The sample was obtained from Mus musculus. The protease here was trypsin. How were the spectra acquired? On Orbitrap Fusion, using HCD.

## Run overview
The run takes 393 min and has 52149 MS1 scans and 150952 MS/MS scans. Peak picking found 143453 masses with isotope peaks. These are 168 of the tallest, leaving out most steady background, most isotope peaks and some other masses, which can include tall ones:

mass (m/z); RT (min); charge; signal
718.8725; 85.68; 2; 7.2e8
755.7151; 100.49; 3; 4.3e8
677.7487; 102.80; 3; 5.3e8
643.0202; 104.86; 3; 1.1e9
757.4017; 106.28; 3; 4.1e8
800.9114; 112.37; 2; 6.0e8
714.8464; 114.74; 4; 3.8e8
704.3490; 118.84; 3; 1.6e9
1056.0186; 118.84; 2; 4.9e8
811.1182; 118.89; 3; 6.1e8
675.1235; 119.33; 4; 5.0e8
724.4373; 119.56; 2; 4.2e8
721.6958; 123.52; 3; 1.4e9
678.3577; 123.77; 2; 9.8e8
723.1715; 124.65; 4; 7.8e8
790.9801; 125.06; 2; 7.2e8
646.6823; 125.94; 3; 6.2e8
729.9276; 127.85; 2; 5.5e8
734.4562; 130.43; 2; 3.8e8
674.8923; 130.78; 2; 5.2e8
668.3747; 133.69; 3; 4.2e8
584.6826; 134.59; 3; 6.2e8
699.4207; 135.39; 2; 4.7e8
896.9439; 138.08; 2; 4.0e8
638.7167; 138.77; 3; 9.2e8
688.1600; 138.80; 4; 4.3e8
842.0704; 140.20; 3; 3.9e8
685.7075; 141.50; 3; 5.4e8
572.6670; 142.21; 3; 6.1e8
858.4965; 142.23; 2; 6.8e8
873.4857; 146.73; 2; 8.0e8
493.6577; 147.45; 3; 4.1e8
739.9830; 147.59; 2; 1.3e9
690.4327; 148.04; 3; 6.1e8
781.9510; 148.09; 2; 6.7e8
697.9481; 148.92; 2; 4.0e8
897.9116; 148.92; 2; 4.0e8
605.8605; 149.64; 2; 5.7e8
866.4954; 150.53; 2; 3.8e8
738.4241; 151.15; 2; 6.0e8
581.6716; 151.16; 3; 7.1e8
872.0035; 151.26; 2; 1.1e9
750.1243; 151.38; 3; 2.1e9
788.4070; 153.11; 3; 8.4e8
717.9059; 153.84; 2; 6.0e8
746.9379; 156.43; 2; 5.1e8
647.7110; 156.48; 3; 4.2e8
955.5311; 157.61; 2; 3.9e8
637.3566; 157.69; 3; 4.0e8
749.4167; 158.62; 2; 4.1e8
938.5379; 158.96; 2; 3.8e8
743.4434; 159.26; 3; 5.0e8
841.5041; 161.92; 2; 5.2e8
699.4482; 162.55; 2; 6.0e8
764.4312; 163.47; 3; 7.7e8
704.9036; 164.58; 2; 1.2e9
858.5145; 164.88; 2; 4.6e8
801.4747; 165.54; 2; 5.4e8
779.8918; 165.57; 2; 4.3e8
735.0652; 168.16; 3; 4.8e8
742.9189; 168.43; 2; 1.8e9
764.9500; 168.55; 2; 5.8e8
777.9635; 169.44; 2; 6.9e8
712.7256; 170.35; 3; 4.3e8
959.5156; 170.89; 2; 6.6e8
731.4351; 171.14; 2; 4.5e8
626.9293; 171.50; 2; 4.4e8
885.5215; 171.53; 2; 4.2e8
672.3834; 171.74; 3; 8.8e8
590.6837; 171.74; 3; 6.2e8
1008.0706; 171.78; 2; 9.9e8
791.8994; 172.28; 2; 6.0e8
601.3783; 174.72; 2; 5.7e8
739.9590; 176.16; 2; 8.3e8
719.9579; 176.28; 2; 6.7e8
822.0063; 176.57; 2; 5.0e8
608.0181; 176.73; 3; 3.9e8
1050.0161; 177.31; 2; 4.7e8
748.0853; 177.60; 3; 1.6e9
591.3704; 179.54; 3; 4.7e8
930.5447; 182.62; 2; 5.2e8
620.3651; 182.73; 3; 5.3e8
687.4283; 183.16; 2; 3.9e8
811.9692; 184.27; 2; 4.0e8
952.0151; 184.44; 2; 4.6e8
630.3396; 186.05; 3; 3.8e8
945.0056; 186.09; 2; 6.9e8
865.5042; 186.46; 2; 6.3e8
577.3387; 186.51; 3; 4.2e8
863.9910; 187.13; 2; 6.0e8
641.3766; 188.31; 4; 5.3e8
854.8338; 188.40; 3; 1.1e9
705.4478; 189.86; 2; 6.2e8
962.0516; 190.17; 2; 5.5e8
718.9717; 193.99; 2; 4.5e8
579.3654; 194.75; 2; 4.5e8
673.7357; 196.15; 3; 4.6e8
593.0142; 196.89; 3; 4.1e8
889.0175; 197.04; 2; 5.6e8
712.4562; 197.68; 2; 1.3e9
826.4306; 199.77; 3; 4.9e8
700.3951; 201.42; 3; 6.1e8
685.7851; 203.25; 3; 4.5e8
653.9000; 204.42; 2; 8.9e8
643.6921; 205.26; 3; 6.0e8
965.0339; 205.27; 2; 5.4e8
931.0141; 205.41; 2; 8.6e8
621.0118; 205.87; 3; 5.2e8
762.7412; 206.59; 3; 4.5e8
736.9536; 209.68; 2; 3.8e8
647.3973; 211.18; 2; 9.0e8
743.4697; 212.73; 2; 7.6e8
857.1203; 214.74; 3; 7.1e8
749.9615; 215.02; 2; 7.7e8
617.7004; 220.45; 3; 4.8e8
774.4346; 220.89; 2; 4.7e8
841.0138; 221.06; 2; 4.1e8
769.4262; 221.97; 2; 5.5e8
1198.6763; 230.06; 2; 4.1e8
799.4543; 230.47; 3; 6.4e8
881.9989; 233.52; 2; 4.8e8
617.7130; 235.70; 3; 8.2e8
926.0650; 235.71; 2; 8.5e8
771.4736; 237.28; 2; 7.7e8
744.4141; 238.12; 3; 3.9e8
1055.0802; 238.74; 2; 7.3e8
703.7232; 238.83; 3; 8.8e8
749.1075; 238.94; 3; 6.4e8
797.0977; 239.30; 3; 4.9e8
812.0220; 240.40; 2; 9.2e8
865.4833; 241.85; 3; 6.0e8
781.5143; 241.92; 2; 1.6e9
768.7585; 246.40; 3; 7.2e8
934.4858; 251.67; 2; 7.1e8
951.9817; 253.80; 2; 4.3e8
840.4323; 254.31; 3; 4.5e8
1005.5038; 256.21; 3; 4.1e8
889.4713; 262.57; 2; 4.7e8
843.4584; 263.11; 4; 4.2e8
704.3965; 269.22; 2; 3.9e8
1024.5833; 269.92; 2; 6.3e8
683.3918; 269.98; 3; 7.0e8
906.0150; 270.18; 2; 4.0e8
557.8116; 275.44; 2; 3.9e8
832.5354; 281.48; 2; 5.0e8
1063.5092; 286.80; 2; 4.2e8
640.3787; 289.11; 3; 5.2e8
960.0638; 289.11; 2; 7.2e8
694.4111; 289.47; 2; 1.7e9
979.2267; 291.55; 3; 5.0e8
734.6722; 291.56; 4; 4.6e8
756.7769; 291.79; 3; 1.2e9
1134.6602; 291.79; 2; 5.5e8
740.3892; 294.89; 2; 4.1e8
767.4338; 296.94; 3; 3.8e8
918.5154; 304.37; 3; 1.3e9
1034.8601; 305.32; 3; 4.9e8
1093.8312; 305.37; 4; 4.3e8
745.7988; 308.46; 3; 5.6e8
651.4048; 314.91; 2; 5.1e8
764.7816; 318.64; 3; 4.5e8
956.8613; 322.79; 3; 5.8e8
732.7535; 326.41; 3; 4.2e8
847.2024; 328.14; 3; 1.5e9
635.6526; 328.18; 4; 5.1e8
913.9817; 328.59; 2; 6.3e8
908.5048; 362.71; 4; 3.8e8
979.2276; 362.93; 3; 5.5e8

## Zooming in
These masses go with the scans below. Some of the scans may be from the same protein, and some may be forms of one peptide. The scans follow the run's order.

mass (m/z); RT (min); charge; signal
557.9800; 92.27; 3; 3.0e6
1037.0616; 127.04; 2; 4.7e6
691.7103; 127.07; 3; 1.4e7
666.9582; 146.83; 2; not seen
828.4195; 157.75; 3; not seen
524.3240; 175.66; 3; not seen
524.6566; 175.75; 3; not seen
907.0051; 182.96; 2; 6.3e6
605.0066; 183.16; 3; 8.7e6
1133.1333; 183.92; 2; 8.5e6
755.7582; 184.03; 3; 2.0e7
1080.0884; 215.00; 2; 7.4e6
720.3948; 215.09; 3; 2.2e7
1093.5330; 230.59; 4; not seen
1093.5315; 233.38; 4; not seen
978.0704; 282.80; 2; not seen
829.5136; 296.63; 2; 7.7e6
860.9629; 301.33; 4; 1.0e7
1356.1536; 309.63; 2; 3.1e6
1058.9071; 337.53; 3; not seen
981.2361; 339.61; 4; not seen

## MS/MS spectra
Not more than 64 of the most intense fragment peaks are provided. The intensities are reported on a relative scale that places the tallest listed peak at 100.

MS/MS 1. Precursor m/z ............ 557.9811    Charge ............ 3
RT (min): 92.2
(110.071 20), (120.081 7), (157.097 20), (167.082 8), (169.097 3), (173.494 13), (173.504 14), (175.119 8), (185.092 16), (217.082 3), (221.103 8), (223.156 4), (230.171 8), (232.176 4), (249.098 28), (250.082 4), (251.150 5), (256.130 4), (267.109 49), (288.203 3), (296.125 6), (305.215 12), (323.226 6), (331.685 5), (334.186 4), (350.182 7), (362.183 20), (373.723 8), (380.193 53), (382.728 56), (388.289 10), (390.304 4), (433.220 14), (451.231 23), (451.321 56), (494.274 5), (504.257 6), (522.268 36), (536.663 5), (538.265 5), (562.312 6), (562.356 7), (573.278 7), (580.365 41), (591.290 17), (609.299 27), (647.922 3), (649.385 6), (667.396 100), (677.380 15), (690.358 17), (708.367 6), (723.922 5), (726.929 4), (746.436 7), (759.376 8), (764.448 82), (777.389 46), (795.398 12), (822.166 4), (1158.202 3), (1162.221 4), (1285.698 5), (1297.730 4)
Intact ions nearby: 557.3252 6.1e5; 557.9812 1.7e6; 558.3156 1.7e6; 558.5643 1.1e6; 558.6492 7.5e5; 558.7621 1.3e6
Leading candidate: EHIAASVSIPSEK(tmtpro)
Posterior probability: 0.99
From: Large proline-rich protein BAG6 (Bag6, Q9Z1R2)
Ions assigned:
110.071 imm(H)
157.097 int. PS-CO
167.082 int. PS-H2O
185.092 int. PS
217.082 int. SE
223.156 int. HI-CO
249.098 b2-H2O
251.150 int. HI
267.109 b2
305.215 intact tag
362.183 b3-H2O
373.723 y4-H2O++
380.193 b3
382.728 y4++
433.220 b4-H2O
451.231 b4
451.321 y1
494.274 a5
504.257 b5-H2O
522.268 b5
562.356 y2-H2O
580.365 y2
591.290 b6-H2O
609.299 b6
649.385 y3-H2O
667.396 y3
690.358 b7-H2O
708.367 b7
746.436 y4-H2O
764.448 y4
777.389 b8-H2O
795.398 b8

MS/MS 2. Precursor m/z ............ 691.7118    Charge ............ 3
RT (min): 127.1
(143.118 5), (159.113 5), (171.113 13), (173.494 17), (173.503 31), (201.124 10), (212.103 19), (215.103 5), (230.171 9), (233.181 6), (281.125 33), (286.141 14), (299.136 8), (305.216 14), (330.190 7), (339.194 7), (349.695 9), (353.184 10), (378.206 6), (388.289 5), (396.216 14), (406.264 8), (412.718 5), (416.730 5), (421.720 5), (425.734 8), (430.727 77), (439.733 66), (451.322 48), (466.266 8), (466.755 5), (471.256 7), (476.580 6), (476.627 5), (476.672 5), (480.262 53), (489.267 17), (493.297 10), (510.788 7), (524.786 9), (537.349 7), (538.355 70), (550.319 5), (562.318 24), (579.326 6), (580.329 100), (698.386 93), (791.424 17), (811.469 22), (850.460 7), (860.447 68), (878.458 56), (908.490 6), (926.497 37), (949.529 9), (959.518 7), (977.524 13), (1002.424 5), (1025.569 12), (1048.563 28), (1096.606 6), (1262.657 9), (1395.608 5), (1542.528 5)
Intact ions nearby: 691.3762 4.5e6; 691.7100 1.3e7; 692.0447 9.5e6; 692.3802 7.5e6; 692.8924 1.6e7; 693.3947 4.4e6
Leading candidate: (tmtpro)-TSSPNSVAVDIC(cam)SK(tmtpro)
Posterior probability: 0.99
From: HEAT repeat-containing protein 3 (Heatr3, Q8BQM4)
Ions assigned:
143.118 int. VA-CO
171.113 int. VA
212.103 int. PN
215.103 int. VD
281.125 int. SPN-H2O
286.141 int. AVD
299.136 int. SPN
305.216 intact tag
349.695 y3++
406.264 b1
451.322 y1
493.297 b2
538.355 y2
562.318 b3-H2O
580.329 b3
698.386 y3
791.424 b5
811.469 y4
850.460 a6
860.447 b6-H2O
878.458 b6
908.490 y5-H2O
926.497 y5
949.529 a7
959.518 b7-H2O
977.524 b7
1025.569 y6
1048.563 b8
1096.606 y7
1262.657 b10

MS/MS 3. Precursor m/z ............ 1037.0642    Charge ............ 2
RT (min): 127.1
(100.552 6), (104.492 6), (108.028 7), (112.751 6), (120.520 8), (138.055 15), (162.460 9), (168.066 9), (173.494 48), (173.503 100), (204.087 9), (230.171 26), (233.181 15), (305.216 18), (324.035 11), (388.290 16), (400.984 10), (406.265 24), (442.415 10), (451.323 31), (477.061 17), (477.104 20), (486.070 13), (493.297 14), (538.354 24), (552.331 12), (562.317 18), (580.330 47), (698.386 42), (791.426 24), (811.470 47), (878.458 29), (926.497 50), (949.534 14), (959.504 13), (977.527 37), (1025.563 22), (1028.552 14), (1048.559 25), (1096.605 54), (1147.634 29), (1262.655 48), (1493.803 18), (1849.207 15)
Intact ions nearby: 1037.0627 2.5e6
The same neutral mass as scan 2, at another charge and at about the same time. Recurring here: scan 2's b10, y1, y2, y3, y4, y5, y6 and y7.
Leading candidate: (tmtpro)-TSSPNSVAVDIC(cam)SK(tmtpro)
Posterior probability: 0.99
From: HEAT repeat-containing protein 3 (Heatr3, Q8BQM4)
Ions assigned:
305.216 intact tag
406.265 b1
451.323 y1
493.297 b2
538.354 y2
552.331 a3
562.317 b3-H2O
580.330 b3
698.386 y3
791.426 b5
811.470 y4
878.458 b6
926.497 y5
949.534 a7
977.527 b7
1025.563 y6
1028.552 prec-NH3++
1048.559 b8
1096.605 y7
1147.634 b9
1262.655 b10
1493.803 y11

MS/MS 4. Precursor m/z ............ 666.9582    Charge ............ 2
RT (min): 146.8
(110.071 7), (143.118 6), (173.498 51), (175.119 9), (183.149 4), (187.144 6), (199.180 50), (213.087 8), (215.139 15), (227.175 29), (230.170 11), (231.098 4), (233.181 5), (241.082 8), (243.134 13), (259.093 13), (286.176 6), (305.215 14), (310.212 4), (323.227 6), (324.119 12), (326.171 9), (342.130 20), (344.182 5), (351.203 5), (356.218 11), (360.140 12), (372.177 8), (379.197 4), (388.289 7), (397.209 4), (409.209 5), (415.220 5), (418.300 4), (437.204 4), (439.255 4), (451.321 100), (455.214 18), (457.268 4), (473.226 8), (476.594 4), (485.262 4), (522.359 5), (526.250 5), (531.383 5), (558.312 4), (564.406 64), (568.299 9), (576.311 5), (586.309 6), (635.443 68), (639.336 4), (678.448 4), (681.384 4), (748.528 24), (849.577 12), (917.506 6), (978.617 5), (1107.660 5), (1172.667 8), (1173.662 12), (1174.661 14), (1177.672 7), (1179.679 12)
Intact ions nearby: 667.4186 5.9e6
Leading candidate: no peptide assigned

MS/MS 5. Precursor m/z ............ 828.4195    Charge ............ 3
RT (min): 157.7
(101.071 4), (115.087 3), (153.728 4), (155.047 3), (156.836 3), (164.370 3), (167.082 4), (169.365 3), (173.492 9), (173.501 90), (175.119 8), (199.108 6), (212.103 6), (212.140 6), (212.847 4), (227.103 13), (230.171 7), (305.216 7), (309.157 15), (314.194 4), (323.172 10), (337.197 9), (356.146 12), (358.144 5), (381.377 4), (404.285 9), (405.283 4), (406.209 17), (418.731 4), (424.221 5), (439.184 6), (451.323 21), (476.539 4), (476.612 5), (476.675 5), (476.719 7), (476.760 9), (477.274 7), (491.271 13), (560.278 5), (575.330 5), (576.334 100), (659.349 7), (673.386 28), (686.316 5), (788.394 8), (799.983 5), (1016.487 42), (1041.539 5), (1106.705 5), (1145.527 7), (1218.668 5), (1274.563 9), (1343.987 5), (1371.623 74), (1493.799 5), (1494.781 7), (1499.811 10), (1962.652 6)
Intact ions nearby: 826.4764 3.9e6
Leading candidate: (tmtpro)-VGDPPQTLPEEPMEVQGAER
Posterior probability: 0.99
From: Large proline-rich protein BAG6 (Bag6, Q9Z1R2)
Ions assigned:
101.071 imm(Q)
175.119 y1
199.108 int. PE-CO
227.103 int. PE
305.216 intact tag
323.172 int. PPQ
356.146 int. PEE
358.144 int. EPM
404.285 b1
424.221 int. PPQT
560.278 y5
576.334 b3
659.349 y6
673.386 b4
686.316 y12++
788.394 y7
1016.487 y9
1145.527 y10
1274.563 y11
1371.623 y12

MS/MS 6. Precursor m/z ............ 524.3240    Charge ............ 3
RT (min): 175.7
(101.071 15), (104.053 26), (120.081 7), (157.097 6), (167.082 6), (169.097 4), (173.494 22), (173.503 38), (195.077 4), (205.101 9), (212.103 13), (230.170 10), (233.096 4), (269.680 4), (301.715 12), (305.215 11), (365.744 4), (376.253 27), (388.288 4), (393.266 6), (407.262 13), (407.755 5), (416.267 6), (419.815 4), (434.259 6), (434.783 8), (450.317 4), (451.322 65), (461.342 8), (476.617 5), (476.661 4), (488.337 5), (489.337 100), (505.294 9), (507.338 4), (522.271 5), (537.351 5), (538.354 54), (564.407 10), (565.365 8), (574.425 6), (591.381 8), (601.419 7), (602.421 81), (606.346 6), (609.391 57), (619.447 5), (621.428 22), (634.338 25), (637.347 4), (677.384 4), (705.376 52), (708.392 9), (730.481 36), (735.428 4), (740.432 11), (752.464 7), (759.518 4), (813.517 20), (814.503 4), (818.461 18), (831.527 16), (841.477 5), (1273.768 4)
Leading candidate: (tmtpro)-ALLQTMASK(tmtpro)
Posterior probability: 0.99
From: HEAT repeat-containing protein 3 (Heatr3, Q8BQM4)
Ions assigned:
101.071 imm(Q)
104.053 imm(M)
205.101 int. TM-CO
233.096 int. TM
269.680 y2++
305.215 intact tag
376.253 b1
451.322 y1
461.342 a2
489.337 b2
538.354 y2
574.425 a3
591.381 y3-H2O
602.421 b3
609.391 y3
730.481 b4
740.432 y4
813.517 b5-H2O
814.503 b5-NH3
831.527 b5
841.477 y5

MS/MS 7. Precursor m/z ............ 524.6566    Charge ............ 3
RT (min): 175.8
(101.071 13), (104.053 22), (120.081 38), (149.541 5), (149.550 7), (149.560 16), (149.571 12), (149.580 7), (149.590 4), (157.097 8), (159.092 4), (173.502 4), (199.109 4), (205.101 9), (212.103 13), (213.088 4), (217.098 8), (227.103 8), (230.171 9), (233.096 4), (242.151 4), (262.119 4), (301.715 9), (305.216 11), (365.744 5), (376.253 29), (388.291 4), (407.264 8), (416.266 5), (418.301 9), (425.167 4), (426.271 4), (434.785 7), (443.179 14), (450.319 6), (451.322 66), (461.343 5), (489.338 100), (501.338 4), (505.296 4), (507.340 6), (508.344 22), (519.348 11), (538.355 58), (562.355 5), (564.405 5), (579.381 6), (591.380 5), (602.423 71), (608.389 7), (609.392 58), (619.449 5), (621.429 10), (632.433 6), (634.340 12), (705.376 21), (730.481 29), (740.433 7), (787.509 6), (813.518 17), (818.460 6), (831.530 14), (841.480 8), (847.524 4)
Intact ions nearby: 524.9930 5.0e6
Leading candidate: (tmtpro)-ALLQTMASK(tmtpro) selected as M+1
Posterior probability: 0.99
From: HEAT repeat-containing protein 3 (Heatr3, Q8BQM4)
Ions assigned:
101.071 imm(Q)
104.053 imm(M)
205.101 int. TM-CO
233.096 int. TM
242.151 int. LQ
305.216 intact tag
376.253 b1
451.322 y1
461.343 a2
489.338 b2
538.355 y2
591.380 y3-H2O
602.423 b3
609.392 y3
730.481 b4
740.433 y4
813.518 b5-H2O
831.530 b5
841.480 y5

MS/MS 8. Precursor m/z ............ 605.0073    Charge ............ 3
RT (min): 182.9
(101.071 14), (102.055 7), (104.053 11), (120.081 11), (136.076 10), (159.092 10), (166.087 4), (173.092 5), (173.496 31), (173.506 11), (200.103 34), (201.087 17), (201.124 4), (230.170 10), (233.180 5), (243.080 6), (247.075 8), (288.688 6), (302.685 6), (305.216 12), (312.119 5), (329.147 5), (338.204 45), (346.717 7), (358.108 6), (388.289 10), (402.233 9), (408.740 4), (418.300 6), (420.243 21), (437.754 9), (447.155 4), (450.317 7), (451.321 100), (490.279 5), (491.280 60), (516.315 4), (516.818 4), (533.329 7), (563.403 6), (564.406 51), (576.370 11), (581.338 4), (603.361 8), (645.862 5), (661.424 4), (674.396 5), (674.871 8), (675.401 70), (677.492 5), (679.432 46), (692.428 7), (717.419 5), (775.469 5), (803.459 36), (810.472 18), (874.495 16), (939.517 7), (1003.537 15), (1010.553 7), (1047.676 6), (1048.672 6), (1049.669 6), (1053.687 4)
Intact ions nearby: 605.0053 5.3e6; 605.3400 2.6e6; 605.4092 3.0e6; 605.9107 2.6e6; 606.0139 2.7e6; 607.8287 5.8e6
Leading candidate: (tmtpro)-DAIAQAEMDLK(tmtpro)
Posterior probability: 0.99
From: Calcium uniporter protein, mitochondrial (Mcu, Q3UMR5)
Ions assigned:
101.071 imm(Q)
102.055 imm(E)
104.053 imm(M)
173.092 int. AE-CO
200.103 int. AQ
201.087 int. AE
247.075 int. MD
305.216 intact tag
329.147 int. QAE
420.243 b1
447.155 int. AEMD
451.321 y1
491.280 b2
564.406 y2
576.370 a3
661.424 y3-H2O
675.401 b4
679.432 y3
775.469 a5
803.459 b5
810.472 y4
874.495 b6
939.517 y5
1003.537 b7
1010.553 y6

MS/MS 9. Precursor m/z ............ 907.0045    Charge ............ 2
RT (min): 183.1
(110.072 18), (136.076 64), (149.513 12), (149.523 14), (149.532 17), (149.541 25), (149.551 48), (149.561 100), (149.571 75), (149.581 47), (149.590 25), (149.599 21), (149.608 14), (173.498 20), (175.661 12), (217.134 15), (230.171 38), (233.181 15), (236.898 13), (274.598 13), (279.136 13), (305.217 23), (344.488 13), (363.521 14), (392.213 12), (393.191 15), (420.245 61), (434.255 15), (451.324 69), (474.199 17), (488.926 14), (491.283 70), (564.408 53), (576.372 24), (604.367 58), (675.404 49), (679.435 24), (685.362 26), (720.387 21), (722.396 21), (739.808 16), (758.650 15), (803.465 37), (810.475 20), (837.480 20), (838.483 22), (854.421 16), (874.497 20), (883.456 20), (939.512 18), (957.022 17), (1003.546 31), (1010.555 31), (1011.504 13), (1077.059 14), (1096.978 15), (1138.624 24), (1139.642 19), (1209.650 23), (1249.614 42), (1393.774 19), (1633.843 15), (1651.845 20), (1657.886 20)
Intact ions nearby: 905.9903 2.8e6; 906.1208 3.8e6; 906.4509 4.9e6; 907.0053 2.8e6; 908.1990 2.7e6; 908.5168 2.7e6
The same neutral mass as scan 8, in a different charge state and at about the same time. The peaks in common include that scan's b6, b7, y1, y2, y3, y4, y5 and y6.
Leading candidate: (tmtpro)-DAIAQAEMDLK(tmtpro)
Posterior probability: 0.99
From: Calcium uniporter protein, mitochondrial (Mcu, Q3UMR5)
Ions assigned:
305.217 intact tag
420.245 b1
451.324 y1
491.283 b2
564.408 y2
576.372 a3
604.367 b3
675.404 b4
679.435 y3
803.465 b5
810.475 y4
874.497 b6
939.512 y5
1003.546 b7
1010.555 y6
1138.624 y7
1209.650 y8
1249.614 b9
1393.774 y10

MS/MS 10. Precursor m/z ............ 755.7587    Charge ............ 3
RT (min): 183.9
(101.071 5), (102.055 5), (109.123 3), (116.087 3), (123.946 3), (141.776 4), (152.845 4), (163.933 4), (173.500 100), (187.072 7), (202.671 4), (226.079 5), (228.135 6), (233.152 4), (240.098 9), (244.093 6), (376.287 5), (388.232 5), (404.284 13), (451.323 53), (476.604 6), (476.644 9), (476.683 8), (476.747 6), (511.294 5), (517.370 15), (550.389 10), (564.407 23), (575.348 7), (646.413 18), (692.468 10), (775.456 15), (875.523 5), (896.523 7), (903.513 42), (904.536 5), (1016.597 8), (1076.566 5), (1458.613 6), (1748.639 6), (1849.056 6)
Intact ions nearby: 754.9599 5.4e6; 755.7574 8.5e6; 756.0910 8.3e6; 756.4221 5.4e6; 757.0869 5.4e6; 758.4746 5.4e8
Leading candidate: (tmtpro)-VLEEQINEGEQQLK(tmtpro)
Posterior probability: 0.99
From: Sorting nexin-4 (Snx4, Q91YJ2)
Ions assigned:
101.071 imm(Q)
102.055 imm(E)
187.072 int. EG
228.135 int. IN
244.093 int. NE
376.287 a1
404.284 b1
451.323 y1
517.370 b2
564.407 y2
646.413 b3
692.468 y3
775.456 b4
875.523 a5
903.513 b5
1016.597 b6

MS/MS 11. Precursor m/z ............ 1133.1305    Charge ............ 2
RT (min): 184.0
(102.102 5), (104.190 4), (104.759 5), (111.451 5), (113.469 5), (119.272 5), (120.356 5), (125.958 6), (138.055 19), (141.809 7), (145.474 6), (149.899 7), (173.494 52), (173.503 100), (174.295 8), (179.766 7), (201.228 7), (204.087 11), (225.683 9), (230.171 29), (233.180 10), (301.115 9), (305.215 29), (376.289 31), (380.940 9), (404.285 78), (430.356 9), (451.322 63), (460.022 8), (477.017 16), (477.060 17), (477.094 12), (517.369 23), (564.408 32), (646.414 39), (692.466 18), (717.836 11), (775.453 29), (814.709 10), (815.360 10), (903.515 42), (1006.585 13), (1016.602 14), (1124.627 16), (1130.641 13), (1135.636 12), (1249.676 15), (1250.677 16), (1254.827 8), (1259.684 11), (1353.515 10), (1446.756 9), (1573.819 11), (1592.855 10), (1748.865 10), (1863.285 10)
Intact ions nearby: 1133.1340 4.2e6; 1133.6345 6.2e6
The same neutral mass as scan 10, at another charge and at about the same time. Recurring here: scan 10's b2, b3, b4, b5, b6, y1, y2 and y3.
Leading candidate: (tmtpro)-VLEEQINEGEQQLK(tmtpro)
Posterior probability: 0.99
From: Sorting nexin-4 (Snx4, Q91YJ2)
Ions assigned:
301.115 int. NEG
305.215 intact tag
376.289 a1
404.285 b1
451.322 y1
517.369 b2
564.408 y2
646.414 b3
692.466 y3
775.453 b4
903.515 b5
1006.585 y6
1016.602 b6
1124.627 prec-NH3++
1130.641 b7
1135.636 y7
1249.676 y8
1250.677 y8 isotope
1259.684 b8
1573.819 b11

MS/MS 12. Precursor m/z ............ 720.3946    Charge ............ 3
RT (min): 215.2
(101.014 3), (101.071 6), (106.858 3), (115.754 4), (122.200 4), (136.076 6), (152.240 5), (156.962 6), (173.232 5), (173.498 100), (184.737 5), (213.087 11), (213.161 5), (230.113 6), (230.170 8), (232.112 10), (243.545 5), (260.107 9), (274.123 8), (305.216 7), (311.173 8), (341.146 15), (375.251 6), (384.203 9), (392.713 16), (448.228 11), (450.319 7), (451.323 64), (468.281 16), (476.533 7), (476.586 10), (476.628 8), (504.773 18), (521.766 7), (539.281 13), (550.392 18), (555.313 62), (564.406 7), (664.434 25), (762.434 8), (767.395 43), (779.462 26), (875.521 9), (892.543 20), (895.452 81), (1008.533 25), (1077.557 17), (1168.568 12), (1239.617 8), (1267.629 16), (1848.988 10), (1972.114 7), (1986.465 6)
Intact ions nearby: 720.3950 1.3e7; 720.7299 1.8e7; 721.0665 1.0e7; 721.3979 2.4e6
Leading candidate: (tmtpro)-YSPDQLC(cam)VLDNVK(tmtpro)
Posterior probability: 0.99
From: HEAT repeat-containing protein 3 (Heatr3, Q8BQM4)
Ions assigned:
101.071 imm(Q)
136.076 imm(Y)
213.087 int. PD
213.161 int. VL
232.112 int. C(cam)V-CO
260.107 int. C(cam)V
274.123 int. LC(cam)
305.216 intact tag
341.146 int. PDQ
451.323 y1
468.281 b1
550.392 y2
555.313 b2
664.434 y3
762.434 y4-NH3
767.395 b4
779.462 y4
875.521 y5-NH3
892.543 y5
895.452 b5
1008.533 b6
1168.568 b7
1267.629 b8

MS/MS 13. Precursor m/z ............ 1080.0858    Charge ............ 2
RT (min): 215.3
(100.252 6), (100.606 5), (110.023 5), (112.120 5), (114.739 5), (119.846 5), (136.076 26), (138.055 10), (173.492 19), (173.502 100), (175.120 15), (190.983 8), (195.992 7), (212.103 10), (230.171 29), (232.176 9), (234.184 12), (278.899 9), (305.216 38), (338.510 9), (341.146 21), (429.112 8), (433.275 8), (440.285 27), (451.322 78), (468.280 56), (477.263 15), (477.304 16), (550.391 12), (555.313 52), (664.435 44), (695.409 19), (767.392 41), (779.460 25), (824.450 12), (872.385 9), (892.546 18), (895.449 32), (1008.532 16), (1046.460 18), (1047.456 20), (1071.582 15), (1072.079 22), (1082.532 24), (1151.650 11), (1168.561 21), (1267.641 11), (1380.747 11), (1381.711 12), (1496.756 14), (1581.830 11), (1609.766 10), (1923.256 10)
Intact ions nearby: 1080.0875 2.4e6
The same neutral mass as scan 12, at another charge and at about the same time. Shared peaks include that scan's b6, b7, b8, y1, y2, y3, y4 and y5.
Leading candidate: (tmtpro)-YSPDQLC(cam)VLDNVK(tmtpro)
Posterior probability: 0.99
From: HEAT repeat-containing protein 3 (Heatr3, Q8BQM4)
Ions assigned:
136.076 imm(Y)
305.216 intact tag
341.146 int. PDQ
440.285 a1
451.322 y1
468.280 b1
550.391 y2
555.313 b2
664.435 y3
767.392 b4
779.460 y4
892.546 y5
895.449 b5
1008.532 b6
1071.582 prec-NH3++
1072.079 prec-NH3++ isotope
1151.650 y7
1168.561 b7
1267.641 b8

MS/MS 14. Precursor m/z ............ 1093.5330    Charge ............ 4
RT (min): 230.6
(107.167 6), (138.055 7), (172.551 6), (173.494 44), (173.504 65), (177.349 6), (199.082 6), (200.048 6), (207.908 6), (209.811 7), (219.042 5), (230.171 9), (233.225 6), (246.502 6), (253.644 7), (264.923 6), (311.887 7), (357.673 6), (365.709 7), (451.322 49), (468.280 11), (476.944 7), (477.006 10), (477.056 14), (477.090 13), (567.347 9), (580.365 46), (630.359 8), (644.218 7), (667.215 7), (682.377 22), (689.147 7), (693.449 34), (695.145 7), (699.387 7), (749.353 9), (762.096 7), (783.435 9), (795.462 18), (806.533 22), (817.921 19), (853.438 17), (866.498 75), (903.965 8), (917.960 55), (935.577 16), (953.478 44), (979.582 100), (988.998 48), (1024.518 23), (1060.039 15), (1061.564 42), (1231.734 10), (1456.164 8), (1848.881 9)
Leading candidate: (tmtpro)-RPQFSPIESC(cam)QAEAAAASNGTGDEEDDGPAAELLEK(tmtpro) selected as M+2
Posterior probability: 0.60
Other possibilities: (tmtpro)-RPQFSPIESC(cam)QAEAAAASN(deam)GTGDEEDDGPAAELLEK(tmtpro) selected as M+1 0.30
Deamidation and a 13C precursor both add about 1 Da.
From: HEAT repeat-containing protein 3 (Heatr3, Q8BQM4)
Ions assigned (first sequence):
451.322 y1
580.365 y2
630.359 b8++
693.449 y3
806.533 y4
817.921 b11++
853.438 b12++
917.960 b13++
935.577 y5
953.478 b14++
988.998 b15++
1024.518 b16++
1060.039 b17++
1231.734 y9

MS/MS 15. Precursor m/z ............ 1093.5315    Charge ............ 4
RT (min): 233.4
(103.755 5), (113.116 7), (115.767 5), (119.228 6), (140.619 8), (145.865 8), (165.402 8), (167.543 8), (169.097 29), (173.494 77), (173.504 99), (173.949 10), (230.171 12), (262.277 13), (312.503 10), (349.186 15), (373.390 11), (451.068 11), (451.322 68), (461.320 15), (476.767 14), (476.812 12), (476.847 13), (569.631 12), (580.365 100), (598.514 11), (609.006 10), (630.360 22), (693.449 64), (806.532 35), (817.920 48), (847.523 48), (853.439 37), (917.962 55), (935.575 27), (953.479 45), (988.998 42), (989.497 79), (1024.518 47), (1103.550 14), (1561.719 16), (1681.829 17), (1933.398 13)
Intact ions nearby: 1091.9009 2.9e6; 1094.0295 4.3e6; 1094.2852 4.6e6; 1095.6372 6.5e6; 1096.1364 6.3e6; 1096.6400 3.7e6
Leading candidate: (tmtpro)-RPQFSPIESC(cam)QAEAAAASN(deam)GTGDEEDDGPAAELLEK(tmtpro) selected as M+1
Posterior probability: 0.55
Other possibilities: (tmtpro)-RPQFSPIESC(cam)QAEAAAASNGTGDEEDDGPAAELLEK(tmtpro) selected as M+2 0.30
Deamidation and a 13C precursor both add about 1 Da.
From: HEAT repeat-containing protein 3 (Heatr3, Q8BQM4)
Ions assigned (first sequence):
169.097 int. PA
451.322 y1
461.320 b1
580.365 y2
630.360 b8++
693.449 y3
806.532 y4
817.920 b11++
853.439 b12++
917.962 b13++
935.575 y5
953.479 b14++
988.998 b15++
989.497 b15++ isotope
1024.518 b16++
1103.550 b18++

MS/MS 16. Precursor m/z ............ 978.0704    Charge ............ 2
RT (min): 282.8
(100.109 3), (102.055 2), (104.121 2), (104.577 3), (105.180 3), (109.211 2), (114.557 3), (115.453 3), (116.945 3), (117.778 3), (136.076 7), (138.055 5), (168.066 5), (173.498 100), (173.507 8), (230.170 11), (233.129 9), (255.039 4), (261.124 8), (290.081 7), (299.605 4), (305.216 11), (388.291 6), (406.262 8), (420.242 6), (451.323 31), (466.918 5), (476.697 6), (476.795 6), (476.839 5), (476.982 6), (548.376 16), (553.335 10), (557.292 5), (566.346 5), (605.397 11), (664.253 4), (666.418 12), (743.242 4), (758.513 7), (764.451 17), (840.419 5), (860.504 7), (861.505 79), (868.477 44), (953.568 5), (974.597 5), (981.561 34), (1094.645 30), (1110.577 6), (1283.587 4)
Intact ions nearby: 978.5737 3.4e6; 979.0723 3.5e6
Leading candidate: (tmtpro)-TFISDLLPPTDK(tmtpro)
Posterior probability: 0.99
From: HEAT repeat-containing protein 3 (Heatr3, Q8BQM4)
Ions assigned:
305.216 intact tag
406.262 b1
451.323 y1
553.335 b2
566.346 y2
666.418 b3
764.451 y4
861.505 y5
868.477 b5
953.568 a6
974.597 y6
981.561 b6
1094.645 b7

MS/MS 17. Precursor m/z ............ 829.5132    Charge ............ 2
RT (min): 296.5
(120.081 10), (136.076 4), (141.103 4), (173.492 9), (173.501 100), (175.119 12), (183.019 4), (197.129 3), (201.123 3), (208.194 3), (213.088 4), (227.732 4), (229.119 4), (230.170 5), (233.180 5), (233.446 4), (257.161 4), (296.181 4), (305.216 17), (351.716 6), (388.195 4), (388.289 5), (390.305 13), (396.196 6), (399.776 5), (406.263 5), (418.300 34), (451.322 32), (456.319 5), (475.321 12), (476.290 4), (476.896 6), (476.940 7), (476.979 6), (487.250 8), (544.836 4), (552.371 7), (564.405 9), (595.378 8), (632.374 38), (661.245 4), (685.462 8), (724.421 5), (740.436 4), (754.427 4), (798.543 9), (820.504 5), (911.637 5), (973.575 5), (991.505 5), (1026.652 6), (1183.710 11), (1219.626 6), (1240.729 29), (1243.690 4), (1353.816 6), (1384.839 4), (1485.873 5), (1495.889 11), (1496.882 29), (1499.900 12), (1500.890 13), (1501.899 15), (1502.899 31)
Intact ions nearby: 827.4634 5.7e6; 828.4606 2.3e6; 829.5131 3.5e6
Leading candidate: (tmtpro)-LGPLLLDSSLAVR
Posterior probability: 0.99
From: HEAT repeat-containing protein 3 (Heatr3, Q8BQM4)
Ions assigned:
175.119 y1
257.161 y2-NH3
305.216 intact tag
390.305 a1
418.300 b1
475.321 b2
632.374 y6
685.462 b4
798.543 b5
820.504 prec-H2O++
911.637 b6
973.575 y9
1026.652 b7
1183.710 y11
1240.729 y12
1384.839 b11

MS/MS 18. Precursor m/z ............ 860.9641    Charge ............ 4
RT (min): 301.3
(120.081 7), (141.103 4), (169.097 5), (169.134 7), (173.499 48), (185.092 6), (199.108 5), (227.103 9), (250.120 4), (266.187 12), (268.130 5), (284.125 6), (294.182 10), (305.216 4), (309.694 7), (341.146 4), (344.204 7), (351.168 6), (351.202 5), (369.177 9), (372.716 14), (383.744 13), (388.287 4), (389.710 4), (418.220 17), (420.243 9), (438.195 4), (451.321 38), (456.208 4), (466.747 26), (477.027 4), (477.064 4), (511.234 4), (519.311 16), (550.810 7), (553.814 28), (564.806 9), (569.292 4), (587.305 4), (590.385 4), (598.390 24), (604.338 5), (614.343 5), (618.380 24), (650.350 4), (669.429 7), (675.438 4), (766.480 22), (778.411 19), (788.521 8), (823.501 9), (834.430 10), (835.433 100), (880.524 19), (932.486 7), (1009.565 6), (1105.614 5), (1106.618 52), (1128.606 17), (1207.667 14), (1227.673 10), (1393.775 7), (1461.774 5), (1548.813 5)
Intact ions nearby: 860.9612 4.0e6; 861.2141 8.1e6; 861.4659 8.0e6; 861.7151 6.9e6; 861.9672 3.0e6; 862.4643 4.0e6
Leading candidate: (tmtpro)-DVVC(cam)GPPVVSFSPSTTISVTPEGGPAFK(tmtpro)
Posterior probability: 0.99
From: Secreted CD137 antigen (Tnfrsf9, Q8R037)
Ions assigned:
120.081 imm(F)
141.103 int. PA-CO
169.097 int. PA
185.092 int. SP
199.108 int. TP
227.103 int. PE
284.125 int. PEG
294.182 int. PPV
305.216 intact tag
341.146 int. PEGG
351.202 int. GPPV
383.744 y4++
420.243 b1
451.321 y1
519.311 b2
553.814 y8++
587.305 int. PSTTIS
590.385 a3
598.390 y2
604.338 y9++
618.380 b3
669.429 y3
766.480 y4
778.411 b4
823.501 y5
835.433 b5
880.524 y6
932.486 b6
1009.565 y7
1106.618 y8
1128.606 b8
1207.667 y9
1227.673 b9
1393.775 y11
1461.774 b11
1548.813 b12

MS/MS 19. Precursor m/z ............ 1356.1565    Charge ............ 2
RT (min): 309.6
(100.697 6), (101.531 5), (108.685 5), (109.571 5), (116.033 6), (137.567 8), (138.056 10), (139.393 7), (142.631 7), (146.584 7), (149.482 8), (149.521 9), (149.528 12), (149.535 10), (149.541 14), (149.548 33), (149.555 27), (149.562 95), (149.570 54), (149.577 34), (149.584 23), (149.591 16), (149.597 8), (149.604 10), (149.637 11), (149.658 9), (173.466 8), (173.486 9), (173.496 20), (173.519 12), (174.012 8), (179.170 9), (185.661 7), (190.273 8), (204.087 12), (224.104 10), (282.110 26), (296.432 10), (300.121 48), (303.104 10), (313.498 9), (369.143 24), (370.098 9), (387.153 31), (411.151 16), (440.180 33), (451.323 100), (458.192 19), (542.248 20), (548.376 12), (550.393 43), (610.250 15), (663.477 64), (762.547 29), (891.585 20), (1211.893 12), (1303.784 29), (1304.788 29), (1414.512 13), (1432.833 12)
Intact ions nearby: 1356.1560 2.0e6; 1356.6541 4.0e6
Leading candidate: (ac)-MEPSDSASTAMEEPDSLEVLVK(tmtpro)
Posterior probability: 0.90
From: Large proline-rich protein BAG6 (Bag6, Q9Z1R2)
Ions assigned:
282.110 int. PSD-H2O
300.121 int. PSD
303.104 b2
387.153 int. PSDS
451.323 y1
458.192 int. PSDSA
542.248 int. PDSLE
550.393 y2
663.477 y3
762.547 y4
891.585 y5
1303.784 y9
1304.788 y9 isotope
1432.833 y10

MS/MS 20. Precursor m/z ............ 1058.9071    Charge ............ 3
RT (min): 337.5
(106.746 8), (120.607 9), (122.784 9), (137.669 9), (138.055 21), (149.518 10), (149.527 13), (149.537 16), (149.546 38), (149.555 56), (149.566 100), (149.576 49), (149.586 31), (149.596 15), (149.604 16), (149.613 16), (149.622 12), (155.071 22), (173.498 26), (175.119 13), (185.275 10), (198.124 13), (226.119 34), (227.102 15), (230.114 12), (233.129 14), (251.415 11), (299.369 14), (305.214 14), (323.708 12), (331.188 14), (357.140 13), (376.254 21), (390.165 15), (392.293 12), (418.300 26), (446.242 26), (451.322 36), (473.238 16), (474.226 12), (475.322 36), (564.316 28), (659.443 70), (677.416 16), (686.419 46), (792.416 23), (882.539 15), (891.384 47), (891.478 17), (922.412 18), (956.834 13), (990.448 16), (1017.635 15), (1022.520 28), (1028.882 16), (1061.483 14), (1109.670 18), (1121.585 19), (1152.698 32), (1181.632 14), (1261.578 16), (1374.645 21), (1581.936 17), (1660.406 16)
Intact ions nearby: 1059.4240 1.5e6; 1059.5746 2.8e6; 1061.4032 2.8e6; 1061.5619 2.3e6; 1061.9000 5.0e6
Leading candidate: (tmtpro)-LLQPGPLEPLGGPGAVLEAAVGEENEGTR
Posterior probability: 0.90
From: Sorting nexin-4 (Snx4, Q91YJ2)
Ions assigned:
175.119 y1
305.214 intact tag
418.300 b1
659.443 b3
891.384 y8
990.448 y9
1061.483 y10
1152.698 b8
1261.578 y12
1374.645 y13

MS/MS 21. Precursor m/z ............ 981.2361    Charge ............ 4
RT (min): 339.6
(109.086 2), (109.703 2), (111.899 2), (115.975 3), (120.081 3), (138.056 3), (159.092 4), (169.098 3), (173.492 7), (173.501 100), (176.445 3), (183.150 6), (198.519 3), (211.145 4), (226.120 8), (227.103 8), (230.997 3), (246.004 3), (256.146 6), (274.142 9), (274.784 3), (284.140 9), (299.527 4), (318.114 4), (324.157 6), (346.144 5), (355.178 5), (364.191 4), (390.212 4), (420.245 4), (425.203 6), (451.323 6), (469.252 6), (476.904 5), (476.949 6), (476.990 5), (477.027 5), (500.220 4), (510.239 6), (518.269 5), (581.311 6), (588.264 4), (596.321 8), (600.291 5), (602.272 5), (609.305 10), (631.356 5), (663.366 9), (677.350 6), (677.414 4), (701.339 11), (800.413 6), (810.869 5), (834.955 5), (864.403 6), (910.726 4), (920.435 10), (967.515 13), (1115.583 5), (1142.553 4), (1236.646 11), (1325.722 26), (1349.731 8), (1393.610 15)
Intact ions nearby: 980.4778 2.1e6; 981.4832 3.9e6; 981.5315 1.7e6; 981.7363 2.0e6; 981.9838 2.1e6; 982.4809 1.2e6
Leading candidate: (tmtpro)-DEQDGASADAEPWAAAVPPEWVPIIQQDIQSQR
Posterior probability: 0.90
From: Large proline-rich protein BAG6 (Bag6, Q9Z1R2)
Ions assigned:
159.092 imm(W)
324.157 int. PPE
355.178 int. PWA
390.212 y3
420.245 b1
510.239 int. PPEW
518.269 y4
596.321 int. PWAAAV
609.305 int. PPEWV
631.356 y5
663.366 y11++
677.350 b3
920.435 b6
967.515 y16++
1115.583 y9
1325.722 y11
1393.610 b11

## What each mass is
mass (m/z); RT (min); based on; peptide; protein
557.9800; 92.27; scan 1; EHIAASVSIPSEK(tmtpro); Bag6
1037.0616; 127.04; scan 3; (tmtpro)-TSSPNSVAVDIC(cam)SK(tmtpro); Heatr3
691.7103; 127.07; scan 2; (tmtpro)-TSSPNSVAVDIC(cam)SK(tmtpro); Heatr3
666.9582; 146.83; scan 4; no label; -
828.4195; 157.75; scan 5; (tmtpro)-VGDPPQTLPEEPMEVQGAER; Bag6
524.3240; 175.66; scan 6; (tmtpro)-ALLQTMASK(tmtpro); Heatr3
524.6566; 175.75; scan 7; (tmtpro)-ALLQTMASK(tmtpro) selected as M+1; Heatr3
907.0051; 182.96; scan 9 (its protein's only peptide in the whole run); (tmtpro)-DAIAQAEMDLK(tmtpro); Mcu (rests on one peptide)
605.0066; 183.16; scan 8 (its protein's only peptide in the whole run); (tmtpro)-DAIAQAEMDLK(tmtpro); Mcu (rests on one peptide)
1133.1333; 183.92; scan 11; (tmtpro)-VLEEQINEGEQQLK(tmtpro); Snx4
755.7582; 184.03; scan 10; (tmtpro)-VLEEQINEGEQQLK(tmtpro); Snx4
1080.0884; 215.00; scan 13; (tmtpro)-YSPDQLC(cam)VLDNVK(tmtpro); Heatr3
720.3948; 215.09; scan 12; (tmtpro)-YSPDQLC(cam)VLDNVK(tmtpro); Heatr3
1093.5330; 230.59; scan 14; (tmtpro)-RPQFSPIESC(cam)QAEAAAASNGTGDEEDDGPAAELLEK(tmtpro) selected as M+2 (uncertain); Heatr3
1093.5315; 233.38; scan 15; (tmtpro)-RPQFSPIESC(cam)QAEAAAASN(deam)GTGDEEDDGPAAELLEK(tmtpro) selected as M+1 (uncertain); Heatr3
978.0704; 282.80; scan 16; (tmtpro)-TFISDLLPPTDK(tmtpro); Heatr3
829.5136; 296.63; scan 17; (tmtpro)-LGPLLLDSSLAVR; Heatr3
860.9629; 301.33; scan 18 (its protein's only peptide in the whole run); (tmtpro)-DVVC(cam)GPPVVSFSPSTTISVTPEGGPAFK(tmtpro); Tnfrsf9 (rests on one peptide)
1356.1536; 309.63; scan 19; (ac)-MEPSDSASTAMEEPDSLEVLVK(tmtpro); Bag6
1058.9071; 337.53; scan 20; (tmtpro)-LLQPGPLEPLGGPGAVLEAAVGEENEGTR; Snx4
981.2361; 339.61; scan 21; (tmtpro)-DEQDGASADAEPWAAAVPPEWVPIIQQDIQSQR; Bag6

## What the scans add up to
- Scans 1, 5, 19 and 21: 4 peptides of Large proline-rich protein BAG6 (Bag6, Q9Z1R2). These scans cover residues 1-22, 44-56, 965-984 and 1020-1052 of its 1154 residues.
- Scans 2, 3, 6, 7, 12, 13, 14, 15, 16 and 17: 6 peptides of HEAT repeat-containing protein 3 (Heatr3, Q8BQM4). These scans cover residues 11-46, 84-96, 339-350, 434-447, 520-528 and 648-660 of its 679 residues.
- Scans 10, 11 and 20: 2 peptides of Sorting nexin-4 (Snx4, Q91YJ2). These scans cover residues 11-39 and 377-390 of its 450 residues.